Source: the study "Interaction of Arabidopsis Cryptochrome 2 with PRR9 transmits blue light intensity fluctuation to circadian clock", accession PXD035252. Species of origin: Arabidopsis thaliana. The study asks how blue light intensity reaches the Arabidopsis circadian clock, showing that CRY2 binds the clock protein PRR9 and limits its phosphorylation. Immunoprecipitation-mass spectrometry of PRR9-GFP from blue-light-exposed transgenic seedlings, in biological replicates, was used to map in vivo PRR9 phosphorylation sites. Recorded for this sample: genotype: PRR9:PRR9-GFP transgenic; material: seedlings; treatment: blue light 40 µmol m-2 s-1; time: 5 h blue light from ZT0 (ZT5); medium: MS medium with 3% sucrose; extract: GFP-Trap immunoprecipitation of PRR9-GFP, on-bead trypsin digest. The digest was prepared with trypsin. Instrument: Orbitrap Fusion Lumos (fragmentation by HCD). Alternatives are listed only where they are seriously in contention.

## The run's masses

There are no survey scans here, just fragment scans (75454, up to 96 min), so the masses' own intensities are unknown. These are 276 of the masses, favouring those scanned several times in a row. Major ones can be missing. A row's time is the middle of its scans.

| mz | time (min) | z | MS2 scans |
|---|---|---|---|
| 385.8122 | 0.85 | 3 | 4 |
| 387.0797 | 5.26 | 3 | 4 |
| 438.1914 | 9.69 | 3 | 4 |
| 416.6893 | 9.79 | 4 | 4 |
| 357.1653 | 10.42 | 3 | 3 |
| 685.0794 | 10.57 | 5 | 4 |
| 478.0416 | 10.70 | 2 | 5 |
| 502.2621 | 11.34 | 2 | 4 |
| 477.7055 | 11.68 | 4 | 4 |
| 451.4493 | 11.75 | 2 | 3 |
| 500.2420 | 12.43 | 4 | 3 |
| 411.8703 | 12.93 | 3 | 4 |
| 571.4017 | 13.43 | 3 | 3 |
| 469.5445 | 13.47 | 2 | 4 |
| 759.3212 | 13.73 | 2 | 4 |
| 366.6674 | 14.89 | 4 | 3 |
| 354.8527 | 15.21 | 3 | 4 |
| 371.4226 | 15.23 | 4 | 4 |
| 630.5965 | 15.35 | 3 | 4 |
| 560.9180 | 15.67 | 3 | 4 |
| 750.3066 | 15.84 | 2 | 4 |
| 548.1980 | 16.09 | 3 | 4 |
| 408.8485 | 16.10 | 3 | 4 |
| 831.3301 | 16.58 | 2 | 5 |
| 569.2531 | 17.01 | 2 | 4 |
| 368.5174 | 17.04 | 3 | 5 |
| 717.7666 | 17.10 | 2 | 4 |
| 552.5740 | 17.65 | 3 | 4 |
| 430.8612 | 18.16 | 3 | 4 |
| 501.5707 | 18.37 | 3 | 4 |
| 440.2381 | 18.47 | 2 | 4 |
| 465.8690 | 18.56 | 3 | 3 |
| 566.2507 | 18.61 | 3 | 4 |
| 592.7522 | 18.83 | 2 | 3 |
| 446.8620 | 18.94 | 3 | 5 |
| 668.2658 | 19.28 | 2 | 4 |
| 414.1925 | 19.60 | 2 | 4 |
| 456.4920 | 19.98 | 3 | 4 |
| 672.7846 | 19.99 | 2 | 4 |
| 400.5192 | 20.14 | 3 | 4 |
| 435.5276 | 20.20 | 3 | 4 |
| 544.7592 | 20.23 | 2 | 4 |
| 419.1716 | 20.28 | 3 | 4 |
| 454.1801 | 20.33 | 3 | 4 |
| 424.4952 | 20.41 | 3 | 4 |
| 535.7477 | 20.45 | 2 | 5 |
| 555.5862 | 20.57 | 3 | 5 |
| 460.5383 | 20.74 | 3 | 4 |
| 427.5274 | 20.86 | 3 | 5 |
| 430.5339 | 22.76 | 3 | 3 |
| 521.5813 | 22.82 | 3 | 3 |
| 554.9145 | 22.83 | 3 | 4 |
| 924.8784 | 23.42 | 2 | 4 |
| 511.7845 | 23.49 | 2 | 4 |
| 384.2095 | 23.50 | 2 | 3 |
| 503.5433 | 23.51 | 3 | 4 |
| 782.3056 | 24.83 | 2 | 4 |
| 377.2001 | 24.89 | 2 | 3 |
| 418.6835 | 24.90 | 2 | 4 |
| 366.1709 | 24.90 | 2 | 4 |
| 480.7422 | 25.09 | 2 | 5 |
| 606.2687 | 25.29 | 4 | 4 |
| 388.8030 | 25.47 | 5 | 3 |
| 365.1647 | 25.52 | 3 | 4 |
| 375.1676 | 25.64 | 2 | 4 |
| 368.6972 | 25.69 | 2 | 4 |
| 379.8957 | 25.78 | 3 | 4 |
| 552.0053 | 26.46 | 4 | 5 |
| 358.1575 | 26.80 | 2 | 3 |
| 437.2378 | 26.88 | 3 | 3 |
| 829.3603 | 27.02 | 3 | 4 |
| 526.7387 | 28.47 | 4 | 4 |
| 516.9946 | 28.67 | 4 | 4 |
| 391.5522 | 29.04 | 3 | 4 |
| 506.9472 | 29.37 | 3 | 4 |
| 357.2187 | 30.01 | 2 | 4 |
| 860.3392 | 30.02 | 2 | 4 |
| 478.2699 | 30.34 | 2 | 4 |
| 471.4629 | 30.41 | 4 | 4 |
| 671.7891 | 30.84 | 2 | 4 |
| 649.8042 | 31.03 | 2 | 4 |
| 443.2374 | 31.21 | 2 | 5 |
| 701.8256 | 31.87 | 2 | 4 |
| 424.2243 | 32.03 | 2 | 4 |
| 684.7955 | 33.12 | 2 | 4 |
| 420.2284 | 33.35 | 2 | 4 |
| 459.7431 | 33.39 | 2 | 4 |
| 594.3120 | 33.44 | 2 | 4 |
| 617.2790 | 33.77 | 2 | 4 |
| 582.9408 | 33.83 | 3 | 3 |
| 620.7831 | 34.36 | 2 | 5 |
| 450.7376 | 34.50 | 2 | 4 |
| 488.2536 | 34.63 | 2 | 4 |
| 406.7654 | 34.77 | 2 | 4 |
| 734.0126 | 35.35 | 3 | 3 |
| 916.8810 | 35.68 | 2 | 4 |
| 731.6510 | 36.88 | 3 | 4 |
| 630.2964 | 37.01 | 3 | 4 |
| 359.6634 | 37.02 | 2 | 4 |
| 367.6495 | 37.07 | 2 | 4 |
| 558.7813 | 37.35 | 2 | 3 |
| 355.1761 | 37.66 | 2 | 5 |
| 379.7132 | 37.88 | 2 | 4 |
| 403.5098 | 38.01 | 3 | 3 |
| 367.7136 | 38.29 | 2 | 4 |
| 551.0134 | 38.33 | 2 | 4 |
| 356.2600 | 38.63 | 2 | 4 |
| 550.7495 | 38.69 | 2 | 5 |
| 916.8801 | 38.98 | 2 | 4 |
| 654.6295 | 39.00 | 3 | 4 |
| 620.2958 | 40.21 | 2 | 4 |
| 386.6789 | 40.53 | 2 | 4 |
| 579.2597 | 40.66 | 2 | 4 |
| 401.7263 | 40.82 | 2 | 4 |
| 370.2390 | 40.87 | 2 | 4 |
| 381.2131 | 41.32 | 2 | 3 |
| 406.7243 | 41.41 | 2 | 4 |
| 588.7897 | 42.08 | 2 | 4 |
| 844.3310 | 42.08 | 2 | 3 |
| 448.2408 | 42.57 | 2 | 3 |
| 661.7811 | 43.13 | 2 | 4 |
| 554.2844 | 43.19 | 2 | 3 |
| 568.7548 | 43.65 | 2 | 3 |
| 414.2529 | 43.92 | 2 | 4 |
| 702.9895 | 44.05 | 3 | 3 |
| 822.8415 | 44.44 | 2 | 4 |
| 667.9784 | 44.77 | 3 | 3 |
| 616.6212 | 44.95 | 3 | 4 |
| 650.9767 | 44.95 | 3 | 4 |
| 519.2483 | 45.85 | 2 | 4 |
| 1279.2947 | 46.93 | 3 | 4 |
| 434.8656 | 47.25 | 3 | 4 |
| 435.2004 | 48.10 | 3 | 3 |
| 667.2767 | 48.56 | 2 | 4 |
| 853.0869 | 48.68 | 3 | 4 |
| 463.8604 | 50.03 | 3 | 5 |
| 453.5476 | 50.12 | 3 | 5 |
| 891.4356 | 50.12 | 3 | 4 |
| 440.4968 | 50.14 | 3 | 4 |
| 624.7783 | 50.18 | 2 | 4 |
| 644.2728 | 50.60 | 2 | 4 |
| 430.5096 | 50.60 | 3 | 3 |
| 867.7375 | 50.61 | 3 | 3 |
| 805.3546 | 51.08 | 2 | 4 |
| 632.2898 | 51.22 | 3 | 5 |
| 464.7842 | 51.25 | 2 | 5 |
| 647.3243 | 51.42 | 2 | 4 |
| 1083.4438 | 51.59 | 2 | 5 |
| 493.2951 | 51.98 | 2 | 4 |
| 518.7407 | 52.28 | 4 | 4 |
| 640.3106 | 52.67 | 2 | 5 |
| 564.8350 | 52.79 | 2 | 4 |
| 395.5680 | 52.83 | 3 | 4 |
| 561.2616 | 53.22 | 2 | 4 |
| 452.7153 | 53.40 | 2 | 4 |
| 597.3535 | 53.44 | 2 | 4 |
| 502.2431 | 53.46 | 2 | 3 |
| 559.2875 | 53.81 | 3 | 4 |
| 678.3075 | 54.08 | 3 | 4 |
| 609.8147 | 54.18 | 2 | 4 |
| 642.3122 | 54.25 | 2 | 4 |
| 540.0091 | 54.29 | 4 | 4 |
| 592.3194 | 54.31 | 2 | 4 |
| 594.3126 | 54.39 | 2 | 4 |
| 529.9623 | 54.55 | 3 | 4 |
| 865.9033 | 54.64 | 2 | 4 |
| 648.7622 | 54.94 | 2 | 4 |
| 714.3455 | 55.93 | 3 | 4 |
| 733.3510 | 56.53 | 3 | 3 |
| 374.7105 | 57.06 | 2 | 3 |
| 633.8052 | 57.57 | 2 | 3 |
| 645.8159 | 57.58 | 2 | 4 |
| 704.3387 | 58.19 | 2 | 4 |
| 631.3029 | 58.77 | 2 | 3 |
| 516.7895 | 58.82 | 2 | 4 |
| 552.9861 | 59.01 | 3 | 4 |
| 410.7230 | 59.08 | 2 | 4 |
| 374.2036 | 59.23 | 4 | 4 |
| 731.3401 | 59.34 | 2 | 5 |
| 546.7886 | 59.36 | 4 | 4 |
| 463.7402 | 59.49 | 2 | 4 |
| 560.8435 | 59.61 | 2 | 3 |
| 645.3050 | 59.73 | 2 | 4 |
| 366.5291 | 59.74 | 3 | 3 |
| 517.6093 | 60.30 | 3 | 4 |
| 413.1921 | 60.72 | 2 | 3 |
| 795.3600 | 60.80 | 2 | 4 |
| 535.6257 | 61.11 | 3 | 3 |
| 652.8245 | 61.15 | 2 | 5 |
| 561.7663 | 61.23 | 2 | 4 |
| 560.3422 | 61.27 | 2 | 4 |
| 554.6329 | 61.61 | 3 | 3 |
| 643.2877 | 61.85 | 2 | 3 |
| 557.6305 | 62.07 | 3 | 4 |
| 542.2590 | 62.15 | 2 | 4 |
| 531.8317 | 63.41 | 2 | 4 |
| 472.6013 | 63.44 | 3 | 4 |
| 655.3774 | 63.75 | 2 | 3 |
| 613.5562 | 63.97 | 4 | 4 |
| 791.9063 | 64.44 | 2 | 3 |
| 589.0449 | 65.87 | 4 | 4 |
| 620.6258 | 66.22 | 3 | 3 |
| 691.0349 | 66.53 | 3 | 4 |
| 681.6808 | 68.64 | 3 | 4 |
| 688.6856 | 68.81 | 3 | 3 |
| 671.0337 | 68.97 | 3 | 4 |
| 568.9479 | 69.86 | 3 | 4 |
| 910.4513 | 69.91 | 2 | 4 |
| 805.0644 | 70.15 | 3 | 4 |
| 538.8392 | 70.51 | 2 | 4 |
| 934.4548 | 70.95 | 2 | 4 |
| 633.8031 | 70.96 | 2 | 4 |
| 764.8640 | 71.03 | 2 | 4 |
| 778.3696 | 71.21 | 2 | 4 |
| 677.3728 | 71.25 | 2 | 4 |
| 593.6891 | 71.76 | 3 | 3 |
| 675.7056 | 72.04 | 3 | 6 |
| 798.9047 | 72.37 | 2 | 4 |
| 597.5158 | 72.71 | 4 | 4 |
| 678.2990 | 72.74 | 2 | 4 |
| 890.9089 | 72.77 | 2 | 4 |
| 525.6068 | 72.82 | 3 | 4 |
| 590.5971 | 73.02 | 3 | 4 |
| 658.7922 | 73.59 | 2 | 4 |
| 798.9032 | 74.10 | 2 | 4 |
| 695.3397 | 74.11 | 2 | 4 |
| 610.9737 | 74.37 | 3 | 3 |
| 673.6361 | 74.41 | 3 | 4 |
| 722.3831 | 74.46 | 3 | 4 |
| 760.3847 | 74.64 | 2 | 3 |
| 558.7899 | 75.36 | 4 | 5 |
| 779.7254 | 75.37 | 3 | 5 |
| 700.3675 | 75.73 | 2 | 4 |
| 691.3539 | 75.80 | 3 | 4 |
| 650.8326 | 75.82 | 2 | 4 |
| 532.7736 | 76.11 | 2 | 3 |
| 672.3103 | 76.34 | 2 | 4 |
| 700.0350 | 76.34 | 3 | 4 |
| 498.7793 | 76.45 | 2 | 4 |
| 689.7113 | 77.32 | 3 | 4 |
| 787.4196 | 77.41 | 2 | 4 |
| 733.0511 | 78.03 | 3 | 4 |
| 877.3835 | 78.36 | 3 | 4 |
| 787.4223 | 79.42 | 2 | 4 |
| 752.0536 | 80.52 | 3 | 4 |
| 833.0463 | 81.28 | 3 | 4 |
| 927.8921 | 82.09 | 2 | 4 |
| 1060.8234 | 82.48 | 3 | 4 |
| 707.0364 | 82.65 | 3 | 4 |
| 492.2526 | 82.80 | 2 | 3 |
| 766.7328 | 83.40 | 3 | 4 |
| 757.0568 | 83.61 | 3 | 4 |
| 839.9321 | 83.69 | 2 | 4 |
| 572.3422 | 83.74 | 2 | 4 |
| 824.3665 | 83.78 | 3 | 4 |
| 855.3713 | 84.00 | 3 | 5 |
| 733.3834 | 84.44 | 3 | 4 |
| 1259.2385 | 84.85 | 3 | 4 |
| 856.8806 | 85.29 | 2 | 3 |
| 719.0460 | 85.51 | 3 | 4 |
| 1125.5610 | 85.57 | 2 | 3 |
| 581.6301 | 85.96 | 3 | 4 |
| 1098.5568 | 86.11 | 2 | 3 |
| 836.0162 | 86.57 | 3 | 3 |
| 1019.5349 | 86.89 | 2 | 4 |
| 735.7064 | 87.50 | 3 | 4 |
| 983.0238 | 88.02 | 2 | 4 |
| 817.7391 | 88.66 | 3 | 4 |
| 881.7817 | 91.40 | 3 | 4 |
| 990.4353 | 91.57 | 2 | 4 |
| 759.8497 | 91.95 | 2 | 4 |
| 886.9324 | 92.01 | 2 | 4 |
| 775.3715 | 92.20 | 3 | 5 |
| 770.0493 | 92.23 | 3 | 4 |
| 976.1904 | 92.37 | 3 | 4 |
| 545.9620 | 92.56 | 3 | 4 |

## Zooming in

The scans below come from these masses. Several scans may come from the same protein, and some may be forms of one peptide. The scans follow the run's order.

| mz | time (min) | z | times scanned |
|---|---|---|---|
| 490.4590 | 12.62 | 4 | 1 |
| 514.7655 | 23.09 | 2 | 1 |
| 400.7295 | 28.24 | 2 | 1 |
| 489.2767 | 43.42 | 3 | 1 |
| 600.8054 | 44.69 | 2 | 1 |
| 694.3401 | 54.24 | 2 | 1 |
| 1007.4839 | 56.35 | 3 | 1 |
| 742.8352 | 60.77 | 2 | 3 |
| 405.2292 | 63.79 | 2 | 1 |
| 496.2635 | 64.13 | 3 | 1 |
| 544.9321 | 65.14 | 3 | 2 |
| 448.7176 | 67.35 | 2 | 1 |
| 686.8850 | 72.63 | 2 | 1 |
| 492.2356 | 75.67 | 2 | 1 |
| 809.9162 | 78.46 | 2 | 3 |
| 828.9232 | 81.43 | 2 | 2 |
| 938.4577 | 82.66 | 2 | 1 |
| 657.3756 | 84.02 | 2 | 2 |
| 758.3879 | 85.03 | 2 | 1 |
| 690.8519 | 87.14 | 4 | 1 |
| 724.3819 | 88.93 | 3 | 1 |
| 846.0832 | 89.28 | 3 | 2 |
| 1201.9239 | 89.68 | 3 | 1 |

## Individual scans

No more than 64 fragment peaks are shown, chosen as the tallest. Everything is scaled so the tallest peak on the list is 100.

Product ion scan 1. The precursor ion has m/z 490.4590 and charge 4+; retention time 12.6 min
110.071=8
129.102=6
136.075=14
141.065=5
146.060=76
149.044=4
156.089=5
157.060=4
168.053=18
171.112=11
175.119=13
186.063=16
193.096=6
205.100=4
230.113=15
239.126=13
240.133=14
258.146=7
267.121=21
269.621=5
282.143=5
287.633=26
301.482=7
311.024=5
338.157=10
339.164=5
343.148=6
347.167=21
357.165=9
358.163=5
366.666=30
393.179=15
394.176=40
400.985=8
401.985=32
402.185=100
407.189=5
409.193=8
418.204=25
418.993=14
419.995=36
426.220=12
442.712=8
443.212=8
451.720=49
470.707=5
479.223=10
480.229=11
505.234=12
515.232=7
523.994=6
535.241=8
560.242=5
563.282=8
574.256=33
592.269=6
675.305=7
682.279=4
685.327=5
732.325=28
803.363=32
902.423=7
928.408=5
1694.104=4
ID: DRHESGGYEDSYHNHR (0.90)
Assignments:
175.119: y(1)
426.220: y(3)
563.282: y(4)
282.143: y(4)^2+
407.189: y(6)^2+
928.408: y(7)
409.193: b(3)
205.100: b(3)^2+
269.621: b(4)^2+
682.279: b(6)
110.071: Imm-H
136.075: Imm-Y

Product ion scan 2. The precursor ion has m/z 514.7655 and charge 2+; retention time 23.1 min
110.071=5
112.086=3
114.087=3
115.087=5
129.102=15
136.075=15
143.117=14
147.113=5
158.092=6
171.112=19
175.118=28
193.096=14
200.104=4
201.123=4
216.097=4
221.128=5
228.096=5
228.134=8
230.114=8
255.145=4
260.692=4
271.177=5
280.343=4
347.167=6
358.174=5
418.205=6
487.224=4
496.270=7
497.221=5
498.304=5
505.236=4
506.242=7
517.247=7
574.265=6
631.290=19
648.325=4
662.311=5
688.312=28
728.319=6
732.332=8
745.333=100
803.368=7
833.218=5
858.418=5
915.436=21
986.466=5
ID: IGIGGGGGGNGGR (0.99)
Assignments:
175.118: y(1)
517.247: y(6)
574.265: y(7)
631.290: y(8)
688.312: y(9)
745.333: y(10)
858.418: y(11)
915.436: y(12)
171.112: b(2)
158.092: y(1)-17
143.117: a(2)
228.134: internal GIG
112.086: Imm-R-17

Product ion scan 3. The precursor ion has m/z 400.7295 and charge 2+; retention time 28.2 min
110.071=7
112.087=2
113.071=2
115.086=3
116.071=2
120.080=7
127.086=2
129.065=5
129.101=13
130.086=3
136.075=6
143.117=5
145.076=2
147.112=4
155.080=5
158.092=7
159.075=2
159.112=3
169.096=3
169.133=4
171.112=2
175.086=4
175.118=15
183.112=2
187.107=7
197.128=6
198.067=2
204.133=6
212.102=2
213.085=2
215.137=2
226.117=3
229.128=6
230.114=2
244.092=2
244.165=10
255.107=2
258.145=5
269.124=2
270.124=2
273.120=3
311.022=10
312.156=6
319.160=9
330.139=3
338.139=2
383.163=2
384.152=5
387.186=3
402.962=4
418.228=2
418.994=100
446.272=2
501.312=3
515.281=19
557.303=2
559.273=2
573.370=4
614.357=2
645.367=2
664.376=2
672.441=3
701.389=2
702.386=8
ID: VSVPVDGK (0.99)
Assignments:
147.112: y(1)
204.133: y(2)
319.160: y(3)
418.228: y(4)
515.281: y(5)
258.145: y(5)^2+
614.357: y(6)
701.389: y(7)
187.107: b(2)
129.101: y(1)-18
130.086: y(1)-17
169.096: b(2)-18
159.112: a(2)

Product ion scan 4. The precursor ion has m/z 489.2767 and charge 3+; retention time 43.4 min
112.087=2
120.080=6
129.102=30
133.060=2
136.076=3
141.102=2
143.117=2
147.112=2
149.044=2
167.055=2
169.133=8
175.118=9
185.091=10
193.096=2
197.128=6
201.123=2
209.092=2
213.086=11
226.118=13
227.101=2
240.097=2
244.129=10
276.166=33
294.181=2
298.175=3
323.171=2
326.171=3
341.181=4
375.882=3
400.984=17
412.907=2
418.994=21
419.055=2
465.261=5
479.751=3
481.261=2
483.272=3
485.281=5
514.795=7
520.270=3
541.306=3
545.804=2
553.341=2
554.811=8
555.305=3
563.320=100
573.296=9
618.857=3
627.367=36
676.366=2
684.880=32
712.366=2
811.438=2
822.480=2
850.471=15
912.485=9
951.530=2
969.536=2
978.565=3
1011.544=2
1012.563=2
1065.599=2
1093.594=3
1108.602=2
ID: PDKPVTVRPAETR (0.99)
Assignments:
175.118: y(1)
276.166: y(2)
573.296: y(5)
465.261: y(8)^2+
514.795: y(9)^2+
563.320: y(10)^2+
375.882: y(10)^3+
627.367: y(11)^2+
684.880: y(12)^2+
213.086: b(2)
341.181: b(3)
712.366: y(6)-17
811.438: y(7)-17
912.485: y(8)-17
1108.602: y(10)-17
554.811: y(10)-17^2+
618.857: y(11)-17^2+
676.366: y(12)-17^2+
323.171: b(3)-18
520.270: b(5)-17
185.091: a(2)
483.272: precursor-18^3+
169.133: internal PV-28
197.128: internal PV
201.123: internal VT
244.129: internal DK
298.175: internal PVT
553.341: internal PVTVR
112.087: Imm-R-17

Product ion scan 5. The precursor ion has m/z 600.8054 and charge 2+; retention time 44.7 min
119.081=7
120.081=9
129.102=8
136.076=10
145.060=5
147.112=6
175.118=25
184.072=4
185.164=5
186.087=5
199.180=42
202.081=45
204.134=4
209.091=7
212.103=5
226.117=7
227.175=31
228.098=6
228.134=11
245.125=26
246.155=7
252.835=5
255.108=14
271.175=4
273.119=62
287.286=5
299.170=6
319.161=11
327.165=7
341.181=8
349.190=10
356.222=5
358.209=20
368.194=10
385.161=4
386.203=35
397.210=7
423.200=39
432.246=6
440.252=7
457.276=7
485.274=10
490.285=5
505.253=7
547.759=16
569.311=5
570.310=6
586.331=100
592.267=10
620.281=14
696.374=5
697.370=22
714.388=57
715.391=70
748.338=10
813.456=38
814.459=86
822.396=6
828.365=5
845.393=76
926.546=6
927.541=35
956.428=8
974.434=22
ID: LLEPQDC(+57.02)VAR (0.99)
Assignments:
175.118: y(1)
246.155: y(2)
505.253: y(4)
620.281: y(5)
748.338: y(6)
845.393: y(7)
423.200: y(7)^2+
974.434: y(8)
227.175: b(2)
356.222: b(3)
828.365: y(7)-17
956.428: y(8)-18
199.180: a(2)

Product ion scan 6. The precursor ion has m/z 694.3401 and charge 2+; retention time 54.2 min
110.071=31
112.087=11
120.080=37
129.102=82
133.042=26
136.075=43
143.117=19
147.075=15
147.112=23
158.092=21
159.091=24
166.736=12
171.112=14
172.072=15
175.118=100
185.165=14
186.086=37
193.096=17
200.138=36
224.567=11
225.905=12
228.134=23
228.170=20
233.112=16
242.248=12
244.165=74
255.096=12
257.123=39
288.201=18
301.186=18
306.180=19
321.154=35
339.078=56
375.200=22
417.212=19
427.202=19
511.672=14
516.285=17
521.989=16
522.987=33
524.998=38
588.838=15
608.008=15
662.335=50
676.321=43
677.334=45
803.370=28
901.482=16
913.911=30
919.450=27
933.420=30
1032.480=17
ID: GQAVVAWC(+57.02)GGTPGK (0.98)
Assignments:
147.112: y(1)
301.186: y(3)
933.420: y(9)
1032.480: y(10)
186.086: b(2)
257.123: b(3)
129.102: y(1)-18
158.092: a(2)
133.042: Imm-C(cam)
159.091: Imm-W

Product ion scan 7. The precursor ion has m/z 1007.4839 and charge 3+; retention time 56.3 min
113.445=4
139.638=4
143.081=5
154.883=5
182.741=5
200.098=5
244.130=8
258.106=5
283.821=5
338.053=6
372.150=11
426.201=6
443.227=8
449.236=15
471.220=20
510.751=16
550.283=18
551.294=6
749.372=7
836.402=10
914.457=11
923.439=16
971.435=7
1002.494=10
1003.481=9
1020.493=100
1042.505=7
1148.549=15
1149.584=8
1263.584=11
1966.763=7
ID: AADNVSDKLQSVGISSGGADGAPSSAQTGGTSK (0.90)
Assignments:
449.236: y(5)
550.283: y(6)
749.372: y(8)
836.402: y(9)
923.439: y(10)
1020.493: y(11)
510.751: y(11)^2+
1148.549: y(13)
1263.584: y(14)
143.081: b(2)
258.106: b(3)
372.150: b(4)
471.220: b(5)
914.457: b(9)
1042.505: b(10)
1002.494: y(11)-18
1003.481: y(11)-17
244.130: internal DK

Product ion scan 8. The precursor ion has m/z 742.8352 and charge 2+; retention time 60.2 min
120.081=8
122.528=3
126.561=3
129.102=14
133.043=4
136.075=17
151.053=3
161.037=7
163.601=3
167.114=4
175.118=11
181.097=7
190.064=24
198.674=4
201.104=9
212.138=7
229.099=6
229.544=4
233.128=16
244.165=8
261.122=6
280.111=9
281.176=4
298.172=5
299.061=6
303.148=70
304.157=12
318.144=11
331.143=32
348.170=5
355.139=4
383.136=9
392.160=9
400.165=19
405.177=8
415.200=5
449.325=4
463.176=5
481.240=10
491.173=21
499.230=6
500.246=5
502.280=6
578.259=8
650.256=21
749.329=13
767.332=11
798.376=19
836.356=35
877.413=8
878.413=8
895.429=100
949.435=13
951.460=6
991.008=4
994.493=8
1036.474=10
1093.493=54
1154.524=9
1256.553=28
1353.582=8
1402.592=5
ID: MPYGSLSVGC(+57.02)EER (0.90)
Assignments:
175.118: y(1)
304.157: y(2)
650.256: y(5)
749.329: y(6)
836.356: y(7)
949.435: y(8)
1036.474: y(9)
1093.493: y(10)
1256.553: y(11)
229.099: b(2)
392.160: b(3)
415.200: y(3)-18
201.104: a(2)
318.144: internal PYG
405.177: internal PYGS
133.043: Imm-C(cam)
136.075: Imm-Y

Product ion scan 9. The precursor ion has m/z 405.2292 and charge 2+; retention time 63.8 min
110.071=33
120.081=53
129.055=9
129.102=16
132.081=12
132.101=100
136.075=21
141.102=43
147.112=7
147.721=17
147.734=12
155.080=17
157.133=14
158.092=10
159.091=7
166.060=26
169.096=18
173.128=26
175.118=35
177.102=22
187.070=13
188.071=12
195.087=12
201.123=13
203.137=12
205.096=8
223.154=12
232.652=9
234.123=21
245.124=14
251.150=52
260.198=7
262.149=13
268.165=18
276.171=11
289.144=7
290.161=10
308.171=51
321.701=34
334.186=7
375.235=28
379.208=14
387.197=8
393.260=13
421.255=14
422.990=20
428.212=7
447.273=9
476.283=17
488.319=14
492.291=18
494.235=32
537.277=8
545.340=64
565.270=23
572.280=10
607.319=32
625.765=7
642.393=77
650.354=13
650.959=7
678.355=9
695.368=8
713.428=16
ID: IHGLADAL (0.98)
Assignments:
132.101: y(1)
203.137: y(2)
251.150: b(2)
308.171: b(3)
421.255: b(4)
492.291: b(5)
607.319: b(6)
678.355: b(7)
290.161: b(3)-18
223.154: a(2)
393.260: a(4)
379.208: internal HGLA
110.071: Imm-H

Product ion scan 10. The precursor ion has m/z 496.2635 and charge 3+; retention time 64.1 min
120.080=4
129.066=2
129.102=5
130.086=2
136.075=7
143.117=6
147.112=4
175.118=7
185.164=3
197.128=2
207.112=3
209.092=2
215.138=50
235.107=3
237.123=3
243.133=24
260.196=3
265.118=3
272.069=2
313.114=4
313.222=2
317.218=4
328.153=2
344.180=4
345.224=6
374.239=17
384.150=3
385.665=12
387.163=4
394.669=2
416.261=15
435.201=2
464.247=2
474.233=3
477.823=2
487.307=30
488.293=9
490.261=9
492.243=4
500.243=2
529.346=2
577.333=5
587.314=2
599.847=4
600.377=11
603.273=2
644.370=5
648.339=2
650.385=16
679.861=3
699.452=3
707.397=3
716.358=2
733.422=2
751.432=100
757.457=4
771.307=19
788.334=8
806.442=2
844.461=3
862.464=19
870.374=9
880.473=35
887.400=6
ID: QC(+57.02)LRDDVLAAGIR (0.99)
Assignments:
175.118: y(1)
345.224: y(3)
416.261: y(4)
600.377: y(6)
699.452: y(7)
599.847: y(11)^2+
679.861: y(12)^2+
788.334: b(6)
394.669: b(6)^2+
887.400: b(7)
272.069: b(2)-17
328.153: b(5)-18^2+
771.307: b(6)-17
385.665: b(6)-18^2+
870.374: b(7)-17
435.201: b(7)-18^2+
490.261: precursor-18^3+
387.163: internal RDD
500.243: internal LRDD

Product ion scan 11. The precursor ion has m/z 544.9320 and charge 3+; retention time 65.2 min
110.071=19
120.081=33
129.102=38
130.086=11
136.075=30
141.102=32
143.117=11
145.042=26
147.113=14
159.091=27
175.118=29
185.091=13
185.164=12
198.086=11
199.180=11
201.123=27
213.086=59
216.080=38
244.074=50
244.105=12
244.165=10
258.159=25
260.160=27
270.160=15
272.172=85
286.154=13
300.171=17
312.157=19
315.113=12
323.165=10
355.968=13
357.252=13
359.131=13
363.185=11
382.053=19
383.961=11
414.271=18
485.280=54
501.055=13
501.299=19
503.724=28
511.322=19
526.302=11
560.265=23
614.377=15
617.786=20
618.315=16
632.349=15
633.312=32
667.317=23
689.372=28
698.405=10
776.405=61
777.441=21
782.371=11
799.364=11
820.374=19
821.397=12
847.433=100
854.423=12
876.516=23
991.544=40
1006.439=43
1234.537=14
ID: IWVDIGESDAEKDR (0.90)
Assignments:
175.118: y(1)
618.315: y(5)
820.374: y(7)
1006.439: y(9)
503.724: y(9)^2+
560.265: y(10)^2+
1234.537: y(11)
617.786: y(11)^2+
667.317: y(12)^2+
300.171: b(2)
272.172: a(2)
159.091: Imm-W

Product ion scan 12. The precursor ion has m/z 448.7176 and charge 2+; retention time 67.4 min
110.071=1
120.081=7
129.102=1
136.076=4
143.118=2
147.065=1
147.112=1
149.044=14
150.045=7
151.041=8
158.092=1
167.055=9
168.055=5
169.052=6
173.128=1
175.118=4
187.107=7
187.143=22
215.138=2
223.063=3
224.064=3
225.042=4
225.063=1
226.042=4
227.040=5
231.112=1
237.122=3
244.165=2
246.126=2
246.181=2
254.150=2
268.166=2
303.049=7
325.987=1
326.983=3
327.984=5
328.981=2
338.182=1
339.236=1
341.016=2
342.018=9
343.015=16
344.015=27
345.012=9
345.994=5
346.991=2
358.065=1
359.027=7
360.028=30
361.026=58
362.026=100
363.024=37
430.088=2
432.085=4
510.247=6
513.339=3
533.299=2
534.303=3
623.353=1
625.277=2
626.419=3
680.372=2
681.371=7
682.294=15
ID: TLGDMFGR (0.90)
Assignments:
175.118: y(1)
510.247: y(4)
625.277: y(5)
682.294: y(6)
215.138: b(2)
158.092: y(1)-17
254.150: b(3)-18
187.143: a(2)
244.165: a(3)
120.081: Imm-F

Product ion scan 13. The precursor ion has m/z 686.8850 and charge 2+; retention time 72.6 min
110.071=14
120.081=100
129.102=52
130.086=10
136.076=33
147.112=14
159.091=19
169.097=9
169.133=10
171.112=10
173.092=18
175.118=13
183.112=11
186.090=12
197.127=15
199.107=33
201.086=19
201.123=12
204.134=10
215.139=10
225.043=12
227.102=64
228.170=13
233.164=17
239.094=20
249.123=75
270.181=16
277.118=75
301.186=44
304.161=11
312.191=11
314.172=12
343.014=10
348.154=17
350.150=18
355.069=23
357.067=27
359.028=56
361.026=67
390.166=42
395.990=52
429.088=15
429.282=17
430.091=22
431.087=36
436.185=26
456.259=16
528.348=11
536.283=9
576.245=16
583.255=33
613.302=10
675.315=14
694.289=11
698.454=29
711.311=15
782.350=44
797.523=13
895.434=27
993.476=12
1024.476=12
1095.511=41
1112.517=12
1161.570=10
ID: PEYWVAVVKPGK (0.99)
Assignments:
147.112: y(1)
204.134: y(2)
301.186: y(3)
429.282: y(4)
528.348: y(5)
698.454: y(7)
797.523: y(8)
227.102: b(2)
390.166: b(3)
576.245: b(4)
675.315: b(5)
129.102: y(1)-18
130.086: y(1)-17
199.107: a(2)
270.181: internal VAV
456.259: internal WVAV
136.076: Imm-Y
159.091: Imm-W

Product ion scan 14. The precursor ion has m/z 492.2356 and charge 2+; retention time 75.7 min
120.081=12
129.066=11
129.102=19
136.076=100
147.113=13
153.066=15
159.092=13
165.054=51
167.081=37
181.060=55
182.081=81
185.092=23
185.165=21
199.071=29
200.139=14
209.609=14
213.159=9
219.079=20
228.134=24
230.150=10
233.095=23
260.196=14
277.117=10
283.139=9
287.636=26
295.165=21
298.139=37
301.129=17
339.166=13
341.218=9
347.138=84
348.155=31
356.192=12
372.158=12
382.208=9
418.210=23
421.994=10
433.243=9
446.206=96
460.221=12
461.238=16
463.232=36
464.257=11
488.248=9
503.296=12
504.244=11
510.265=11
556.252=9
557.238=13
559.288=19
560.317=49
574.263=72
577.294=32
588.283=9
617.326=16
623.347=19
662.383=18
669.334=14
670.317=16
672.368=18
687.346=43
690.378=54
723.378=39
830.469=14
ID: EMYGGWLK (0.98)
Assignments:
147.113: y(1)
260.196: y(2)
503.296: y(4)
560.317: y(5)
723.378: y(6)
129.102: y(1)-18
233.095: a(2)
136.076: Imm-Y
159.092: Imm-W

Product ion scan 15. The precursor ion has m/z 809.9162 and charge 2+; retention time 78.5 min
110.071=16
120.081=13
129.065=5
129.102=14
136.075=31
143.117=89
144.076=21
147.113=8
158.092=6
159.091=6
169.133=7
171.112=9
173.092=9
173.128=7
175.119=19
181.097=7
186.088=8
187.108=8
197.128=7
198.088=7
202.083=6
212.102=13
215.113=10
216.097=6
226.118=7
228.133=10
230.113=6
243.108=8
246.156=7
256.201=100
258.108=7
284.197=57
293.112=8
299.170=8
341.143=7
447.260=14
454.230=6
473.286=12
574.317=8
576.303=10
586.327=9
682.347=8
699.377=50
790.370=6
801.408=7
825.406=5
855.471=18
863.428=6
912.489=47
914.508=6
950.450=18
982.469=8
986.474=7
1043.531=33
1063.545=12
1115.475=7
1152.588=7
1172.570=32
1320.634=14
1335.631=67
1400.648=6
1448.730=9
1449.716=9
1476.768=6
ID: (+57.02)-ILYEMGGVPENIAR (0.85)
Assignments:
175.119: y(1)
246.156: y(2)
473.286: y(4)
699.377: y(6)
855.471: y(8)
912.489: y(9)
1043.531: y(10)
1172.570: y(11)
1335.631: y(12)
1448.730: y(13)
171.112: b(1)
284.197: b(2)
447.260: b(3)
576.303: b(4)
158.092: y(1)-17
682.347: y(6)-17
143.117: a(1)
256.201: a(2)
801.408: precursor-17^2+
169.133: internal VP-28
197.128: internal VP
228.133: internal NI
293.112: internal YE
299.170: internal NIA
341.143: internal PEN
454.230: internal PENI
136.075: Imm-Y

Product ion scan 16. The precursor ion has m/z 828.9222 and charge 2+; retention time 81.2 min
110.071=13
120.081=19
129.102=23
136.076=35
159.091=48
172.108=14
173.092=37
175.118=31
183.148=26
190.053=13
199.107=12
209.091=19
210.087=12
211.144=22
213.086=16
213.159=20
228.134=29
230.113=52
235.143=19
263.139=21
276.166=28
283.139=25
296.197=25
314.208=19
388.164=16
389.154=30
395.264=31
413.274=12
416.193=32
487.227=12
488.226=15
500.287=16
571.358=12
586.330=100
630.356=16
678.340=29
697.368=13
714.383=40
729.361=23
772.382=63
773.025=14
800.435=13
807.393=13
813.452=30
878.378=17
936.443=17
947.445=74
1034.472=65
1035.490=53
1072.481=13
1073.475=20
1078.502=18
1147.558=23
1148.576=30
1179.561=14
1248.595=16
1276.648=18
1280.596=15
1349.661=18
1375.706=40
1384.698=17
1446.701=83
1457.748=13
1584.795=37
ID: LPPTTLSPGDMVC(+57.02)IR (0.99)
Assignments:
175.118: y(1)
678.340: y(5)
947.445: y(8)
1034.472: y(9)
1147.558: y(10)
1248.595: y(11)
1349.661: y(12)
1446.701: y(13)
772.382: y(14)^2+
211.144: b(2)
183.148: a(2)

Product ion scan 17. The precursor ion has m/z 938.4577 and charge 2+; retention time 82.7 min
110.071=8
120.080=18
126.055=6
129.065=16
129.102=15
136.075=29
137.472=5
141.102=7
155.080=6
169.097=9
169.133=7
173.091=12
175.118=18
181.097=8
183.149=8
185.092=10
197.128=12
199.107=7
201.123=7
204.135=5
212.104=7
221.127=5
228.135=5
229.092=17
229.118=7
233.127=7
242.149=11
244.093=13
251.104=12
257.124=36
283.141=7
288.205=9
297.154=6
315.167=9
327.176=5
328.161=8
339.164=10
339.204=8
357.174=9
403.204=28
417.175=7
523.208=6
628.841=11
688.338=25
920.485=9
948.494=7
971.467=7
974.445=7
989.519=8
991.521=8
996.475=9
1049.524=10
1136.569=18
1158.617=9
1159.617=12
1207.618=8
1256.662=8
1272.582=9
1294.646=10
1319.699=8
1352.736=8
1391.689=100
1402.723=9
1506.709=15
ID: GAQLDPSASTFLGLDNNR (0.90)
Assignments:
175.118: y(1)
403.204: y(3)
688.338: y(6)
948.494: y(8)
1049.524: y(9)
1136.569: y(10)
1207.618: y(11)
1294.646: y(12)
1391.689: y(13)
1506.709: y(14)
129.065: b(2)
257.124: b(3)
185.092: internal PS
201.123: internal LD-28
229.092: internal NN
229.118: internal LD
242.149: internal QL
357.174: internal QLD
120.080: Imm-F

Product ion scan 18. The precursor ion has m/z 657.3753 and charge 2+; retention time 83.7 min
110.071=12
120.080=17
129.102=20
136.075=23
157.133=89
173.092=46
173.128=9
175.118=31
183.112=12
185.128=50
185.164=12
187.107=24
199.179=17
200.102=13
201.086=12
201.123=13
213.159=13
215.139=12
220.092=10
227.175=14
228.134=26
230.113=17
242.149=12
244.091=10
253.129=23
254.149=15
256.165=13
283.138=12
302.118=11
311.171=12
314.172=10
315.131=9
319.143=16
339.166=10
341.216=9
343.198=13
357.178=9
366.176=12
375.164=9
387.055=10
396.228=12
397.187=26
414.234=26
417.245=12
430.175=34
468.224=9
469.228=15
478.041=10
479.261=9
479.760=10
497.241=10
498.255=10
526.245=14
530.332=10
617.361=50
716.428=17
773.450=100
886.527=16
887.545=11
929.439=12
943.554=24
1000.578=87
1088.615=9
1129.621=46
ID: ALEGGLGVSLLER (0.99)
Assignments:
175.118: y(1)
417.245: y(3)
530.332: y(4)
617.361: y(5)
716.428: y(6)
773.450: y(7)
886.527: y(8)
943.554: y(9)
1000.578: y(10)
1129.621: y(11)
185.128: b(2)
314.172: b(3)
157.133: a(2)
173.128: internal SL-28
183.112: internal SL-18
187.107: internal VS
199.179: internal LL-28
201.123: internal SL
227.175: internal LL
228.134: internal GGL
244.091: internal EGG
357.178: internal LEGG

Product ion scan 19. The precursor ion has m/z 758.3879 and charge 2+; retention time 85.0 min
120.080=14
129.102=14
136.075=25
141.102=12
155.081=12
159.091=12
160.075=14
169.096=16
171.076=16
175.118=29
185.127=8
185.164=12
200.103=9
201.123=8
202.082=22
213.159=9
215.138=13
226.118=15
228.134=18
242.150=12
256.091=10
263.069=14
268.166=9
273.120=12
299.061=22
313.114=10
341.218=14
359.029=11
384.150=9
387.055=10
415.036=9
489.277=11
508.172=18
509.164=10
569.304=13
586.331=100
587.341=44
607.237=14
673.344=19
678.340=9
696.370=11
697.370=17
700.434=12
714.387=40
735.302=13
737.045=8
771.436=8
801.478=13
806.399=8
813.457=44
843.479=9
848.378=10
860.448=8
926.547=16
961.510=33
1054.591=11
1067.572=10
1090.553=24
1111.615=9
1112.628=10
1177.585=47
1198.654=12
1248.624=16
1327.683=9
ID: LGPASEC(+57.02)TLGELLR (0.90)
Assignments:
175.118: y(1)
587.341: y(5)
700.434: y(6)
801.478: y(7)
961.510: y(8)
1090.553: y(9)
1177.585: y(10)
1248.624: y(11)
673.344: y(12)^2+
268.166: b(3)
226.118: internal GPA

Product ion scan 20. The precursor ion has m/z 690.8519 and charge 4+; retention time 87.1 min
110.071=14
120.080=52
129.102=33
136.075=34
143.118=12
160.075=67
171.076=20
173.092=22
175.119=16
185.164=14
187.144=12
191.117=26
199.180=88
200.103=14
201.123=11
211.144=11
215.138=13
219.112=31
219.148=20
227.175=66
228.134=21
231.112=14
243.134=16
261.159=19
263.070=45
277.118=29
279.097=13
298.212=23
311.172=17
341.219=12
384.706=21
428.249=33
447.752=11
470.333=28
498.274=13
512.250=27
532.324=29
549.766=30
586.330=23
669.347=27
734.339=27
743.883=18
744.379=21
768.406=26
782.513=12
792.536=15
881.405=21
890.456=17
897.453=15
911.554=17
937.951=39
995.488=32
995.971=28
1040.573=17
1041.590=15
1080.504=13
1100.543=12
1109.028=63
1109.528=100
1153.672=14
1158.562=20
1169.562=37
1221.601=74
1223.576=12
ID: IIAFVGGLDLC(+57.02)DGRYDTPQHPLFR (0.99)
Assignments:
175.119: y(1)
532.324: y(4)
447.752: y(7)^2+
498.274: y(8)^2+
743.883: y(12)^2+
881.405: y(14)^2+
937.951: y(15)^2+
1109.028: y(19)^2+
1158.562: y(20)^2+
227.175: b(2)
298.212: b(3)
744.379: b(14)^2+
1223.576: y(21)-17^2+
199.180: a(2)
228.134: internal GGL
110.071: Imm-H
120.080: Imm-F
136.075: Imm-Y
1109.528: y(19)^2+ M+1

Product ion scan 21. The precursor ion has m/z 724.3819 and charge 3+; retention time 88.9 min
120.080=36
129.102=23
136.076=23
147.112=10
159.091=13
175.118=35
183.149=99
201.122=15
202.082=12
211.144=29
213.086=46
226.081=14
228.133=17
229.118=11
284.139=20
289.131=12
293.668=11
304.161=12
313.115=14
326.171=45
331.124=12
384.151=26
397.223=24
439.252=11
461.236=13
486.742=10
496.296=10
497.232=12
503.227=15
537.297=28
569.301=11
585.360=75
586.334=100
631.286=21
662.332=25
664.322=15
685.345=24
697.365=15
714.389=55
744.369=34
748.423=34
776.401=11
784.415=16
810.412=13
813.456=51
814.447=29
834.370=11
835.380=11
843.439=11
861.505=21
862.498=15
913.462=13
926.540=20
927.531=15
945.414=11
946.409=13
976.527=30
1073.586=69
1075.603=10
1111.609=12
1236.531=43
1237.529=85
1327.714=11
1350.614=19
ID: C(+57.02)KPWLVENAPDLYPDLLK (0.99)
Assignments:
147.112: y(1)
585.360: y(5)
748.423: y(6)
861.505: y(7)
976.527: y(8)
1073.586: y(9)
537.297: y(9)^2+
289.131: b(2)
685.345: b(5)
784.415: b(6)
913.462: b(7)
129.102: y(1)-18
326.171: internal PDL
397.223: internal PWL
439.252: internal PDLL
136.076: Imm-Y
159.091: Imm-W

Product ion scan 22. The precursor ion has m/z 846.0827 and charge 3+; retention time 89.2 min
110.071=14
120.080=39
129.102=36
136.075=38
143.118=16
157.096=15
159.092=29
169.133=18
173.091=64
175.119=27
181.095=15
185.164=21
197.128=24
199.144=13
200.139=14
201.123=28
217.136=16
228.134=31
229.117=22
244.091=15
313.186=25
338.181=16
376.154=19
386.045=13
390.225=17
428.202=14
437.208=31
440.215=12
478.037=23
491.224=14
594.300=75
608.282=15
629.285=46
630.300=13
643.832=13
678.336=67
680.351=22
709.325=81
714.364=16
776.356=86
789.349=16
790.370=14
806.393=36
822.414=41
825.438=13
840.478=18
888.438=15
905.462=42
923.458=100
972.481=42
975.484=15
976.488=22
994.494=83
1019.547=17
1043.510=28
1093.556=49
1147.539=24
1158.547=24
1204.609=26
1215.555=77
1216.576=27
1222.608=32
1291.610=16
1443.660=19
ID: ERLDDFPVADGVEVATIDSFQGR (0.99)
Assignments:
175.119: y(1)
594.300: y(5)
709.325: y(6)
822.414: y(7)
923.458: y(8)
994.494: y(9)
1093.556: y(10)
1222.608: y(11)
629.285: b(5)
776.356: b(6)
437.208: b(7)^2+
972.481: b(8)
1043.510: b(9)
1158.547: b(10)
1215.555: b(11)
608.282: b(11)^2+
1443.660: b(13)
905.462: y(8)-18
976.488: y(9)-18
1204.609: y(11)-18
428.202: b(7)-18^2+
129.102: internal GV-28
157.096: internal GV
169.133: internal PV-28
173.091: internal AT
197.128: internal PV
201.123: internal LD-28
229.117: internal LD
244.091: internal ADG
440.215: internal PVADG
120.080: Imm-F

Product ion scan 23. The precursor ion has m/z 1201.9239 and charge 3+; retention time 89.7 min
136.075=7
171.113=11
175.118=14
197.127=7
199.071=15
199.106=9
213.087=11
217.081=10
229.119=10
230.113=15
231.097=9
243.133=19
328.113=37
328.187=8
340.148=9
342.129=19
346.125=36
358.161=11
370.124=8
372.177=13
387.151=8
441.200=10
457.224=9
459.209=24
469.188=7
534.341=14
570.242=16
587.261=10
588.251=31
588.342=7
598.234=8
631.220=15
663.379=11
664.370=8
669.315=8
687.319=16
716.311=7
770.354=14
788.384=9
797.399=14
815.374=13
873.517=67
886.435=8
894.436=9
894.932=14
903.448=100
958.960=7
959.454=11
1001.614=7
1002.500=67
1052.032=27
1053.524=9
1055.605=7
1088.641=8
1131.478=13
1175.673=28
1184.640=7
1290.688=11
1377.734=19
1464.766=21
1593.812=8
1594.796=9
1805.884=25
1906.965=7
ID: DTELEVTQEELDVVPTPDESSDSSKPIEFLVR (0.99)
Assignments:
175.118: y(1)
534.341: y(4)
663.379: y(5)
873.517: y(7)
1001.614: y(8)
1088.641: y(9)
1175.673: y(10)
588.342: y(10)^2+
1290.688: y(11)
1377.734: y(12)
1464.766: y(13)
1593.812: y(14)
797.399: y(14)^2+
1805.884: y(16)
903.448: y(16)^2+
1002.500: y(18)^2+
1052.032: y(19)^2+
217.081: b(2)
346.125: b(3)
459.209: b(4)
588.251: b(5)
687.319: b(6)
894.436: y(16)-18^2+
894.932: y(16)-17^2+
199.071: b(2)-18
328.113: b(3)-18
441.200: b(4)-18
570.242: b(5)-18
669.315: b(6)-18
770.354: b(7)-18
171.113: internal PT-28
197.127: internal VP
199.106: internal PT
213.087: internal PD
229.119: internal EV
230.113: internal TQ
231.097: internal TE
243.133: internal EL
328.187: internal LDV
340.148: internal ELD-18
342.129: internal PDE
358.161: internal ELD
372.177: internal ELE
387.151: internal QEE
631.220: internal PDESSD

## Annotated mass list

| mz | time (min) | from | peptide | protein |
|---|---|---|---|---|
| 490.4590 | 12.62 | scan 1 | DRHESGGYEDSYHNHR | Flowering time control protein FCA (A0A5S9XUY3) |
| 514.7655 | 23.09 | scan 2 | IGIGGGGGGNGGR | Flowering time control protein FCA (A0A5S9XUY3) |
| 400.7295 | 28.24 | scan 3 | VSVPVDGK | At1g17220 |
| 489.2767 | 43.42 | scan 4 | PDKPVTVRPAETR | rpl16 |
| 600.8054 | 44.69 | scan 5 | LLEPQDC(+57.02)VAR | PP2AA1 |
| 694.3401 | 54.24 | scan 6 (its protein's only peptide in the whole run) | GQAVVAWC(+57.02)GGTPGK | AIR9 (rests on one peptide) |
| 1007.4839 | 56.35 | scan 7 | AADNVSDKLQSVGISSGGADGAPSSAQTGGTSK | hypothetical protein (A0A7G2F7P3) |
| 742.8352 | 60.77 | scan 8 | MPYGSLSVGC(+57.02)EER | Helicase ATP-binding domain-containing protein (A0A178UJD5) |
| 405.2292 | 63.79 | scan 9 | IHGLADAL | Helicase ATP-binding domain-containing protein (A0A178UJD5) |
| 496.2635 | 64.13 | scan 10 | QC(+57.02)LRDDVLAAGIR | Helicase ATP-binding domain-containing protein (A0A178UJD5) |
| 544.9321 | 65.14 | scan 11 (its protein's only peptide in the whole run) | IWVDIGESDAEKDR | MAP65-7 (rests on one peptide) |
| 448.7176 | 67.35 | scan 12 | TLGDMFGR | PLDBETA1 |
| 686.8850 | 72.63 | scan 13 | PEYWVAVVKPGK | rpl16 |
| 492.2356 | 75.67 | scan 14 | EMYGGWLK | Helicase ATP-binding domain-containing protein (A0A178UJD5) |
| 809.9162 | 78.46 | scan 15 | (+57.02)-ILYEMGGVPENIAR | rpl16 |
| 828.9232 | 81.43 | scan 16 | LPPTTLSPGDMVC(+57.02)IR | Helicase ATP-binding domain-containing protein (A0A178UJD5) |
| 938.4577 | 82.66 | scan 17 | GAQLDPSASTFLGLDNNR | Dem-like protein (Q9SZB7) |
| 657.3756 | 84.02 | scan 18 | ALEGGLGVSLLER | Helicase ATP-binding domain-containing protein (A0A178UJD5) |
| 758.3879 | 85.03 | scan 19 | LGPASEC(+57.02)TLGELLR | PLDBETA1 |
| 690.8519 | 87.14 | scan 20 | IIAFVGGLDLC(+57.02)DGRYDTPQHPLFR | PLDBETA1 |
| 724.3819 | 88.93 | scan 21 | C(+57.02)KPWLVENAPDLYPDLLK | hypothetical protein (A0A7G2F7P3) |
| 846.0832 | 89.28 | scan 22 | ERLDDFPVADGVEVATIDSFQGR | Helicase ATP-binding domain-containing protein (A0A178UJD5) |
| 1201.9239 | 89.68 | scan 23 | DTELEVTQEELDVVPTPDESSDSSKPIEFLVR | Helicase ATP-binding domain-containing protein (A0A178UJD5) |

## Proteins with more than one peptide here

- Scans 1 and 2: 2 peptides of Flowering time control protein FCA (C24_LOCUS18204, A0A5S9XUY3). These scans cover residues 42-57 and 94-106 of its 873 residues.
- Scans 4, 13 and 15: 3 peptides of Large ribosomal subunit protein uL16c (rpl16, P56793). These scans cover residues 70-82 and 90-115 of its 135 residues.
- Scans 7 and 21: 2 peptides of hypothetical protein (AT9943_LOCUS18928, A0A7G2F7P3). These scans cover residues 206-223 and 229-261 of its 368 residues.
- Scans 8, 9, 10, 14, 16, 18, 22 and 23: 8 peptides of Helicase ATP-binding domain-containing protein (AXX17_At5g33380, A0A178UJD5). These scans cover residues 280-311, 351-365, 418-425, 604-616, 706-718, 748-755, 788-800 and 850-872 of its 961 residues.
- Scans 12, 19 and 20: 3 peptides of Phospholipase D beta 1 (PLDBETA1, P93733). These scans cover residues 294-301, 512-525 and 617-640 of its 1083 residues.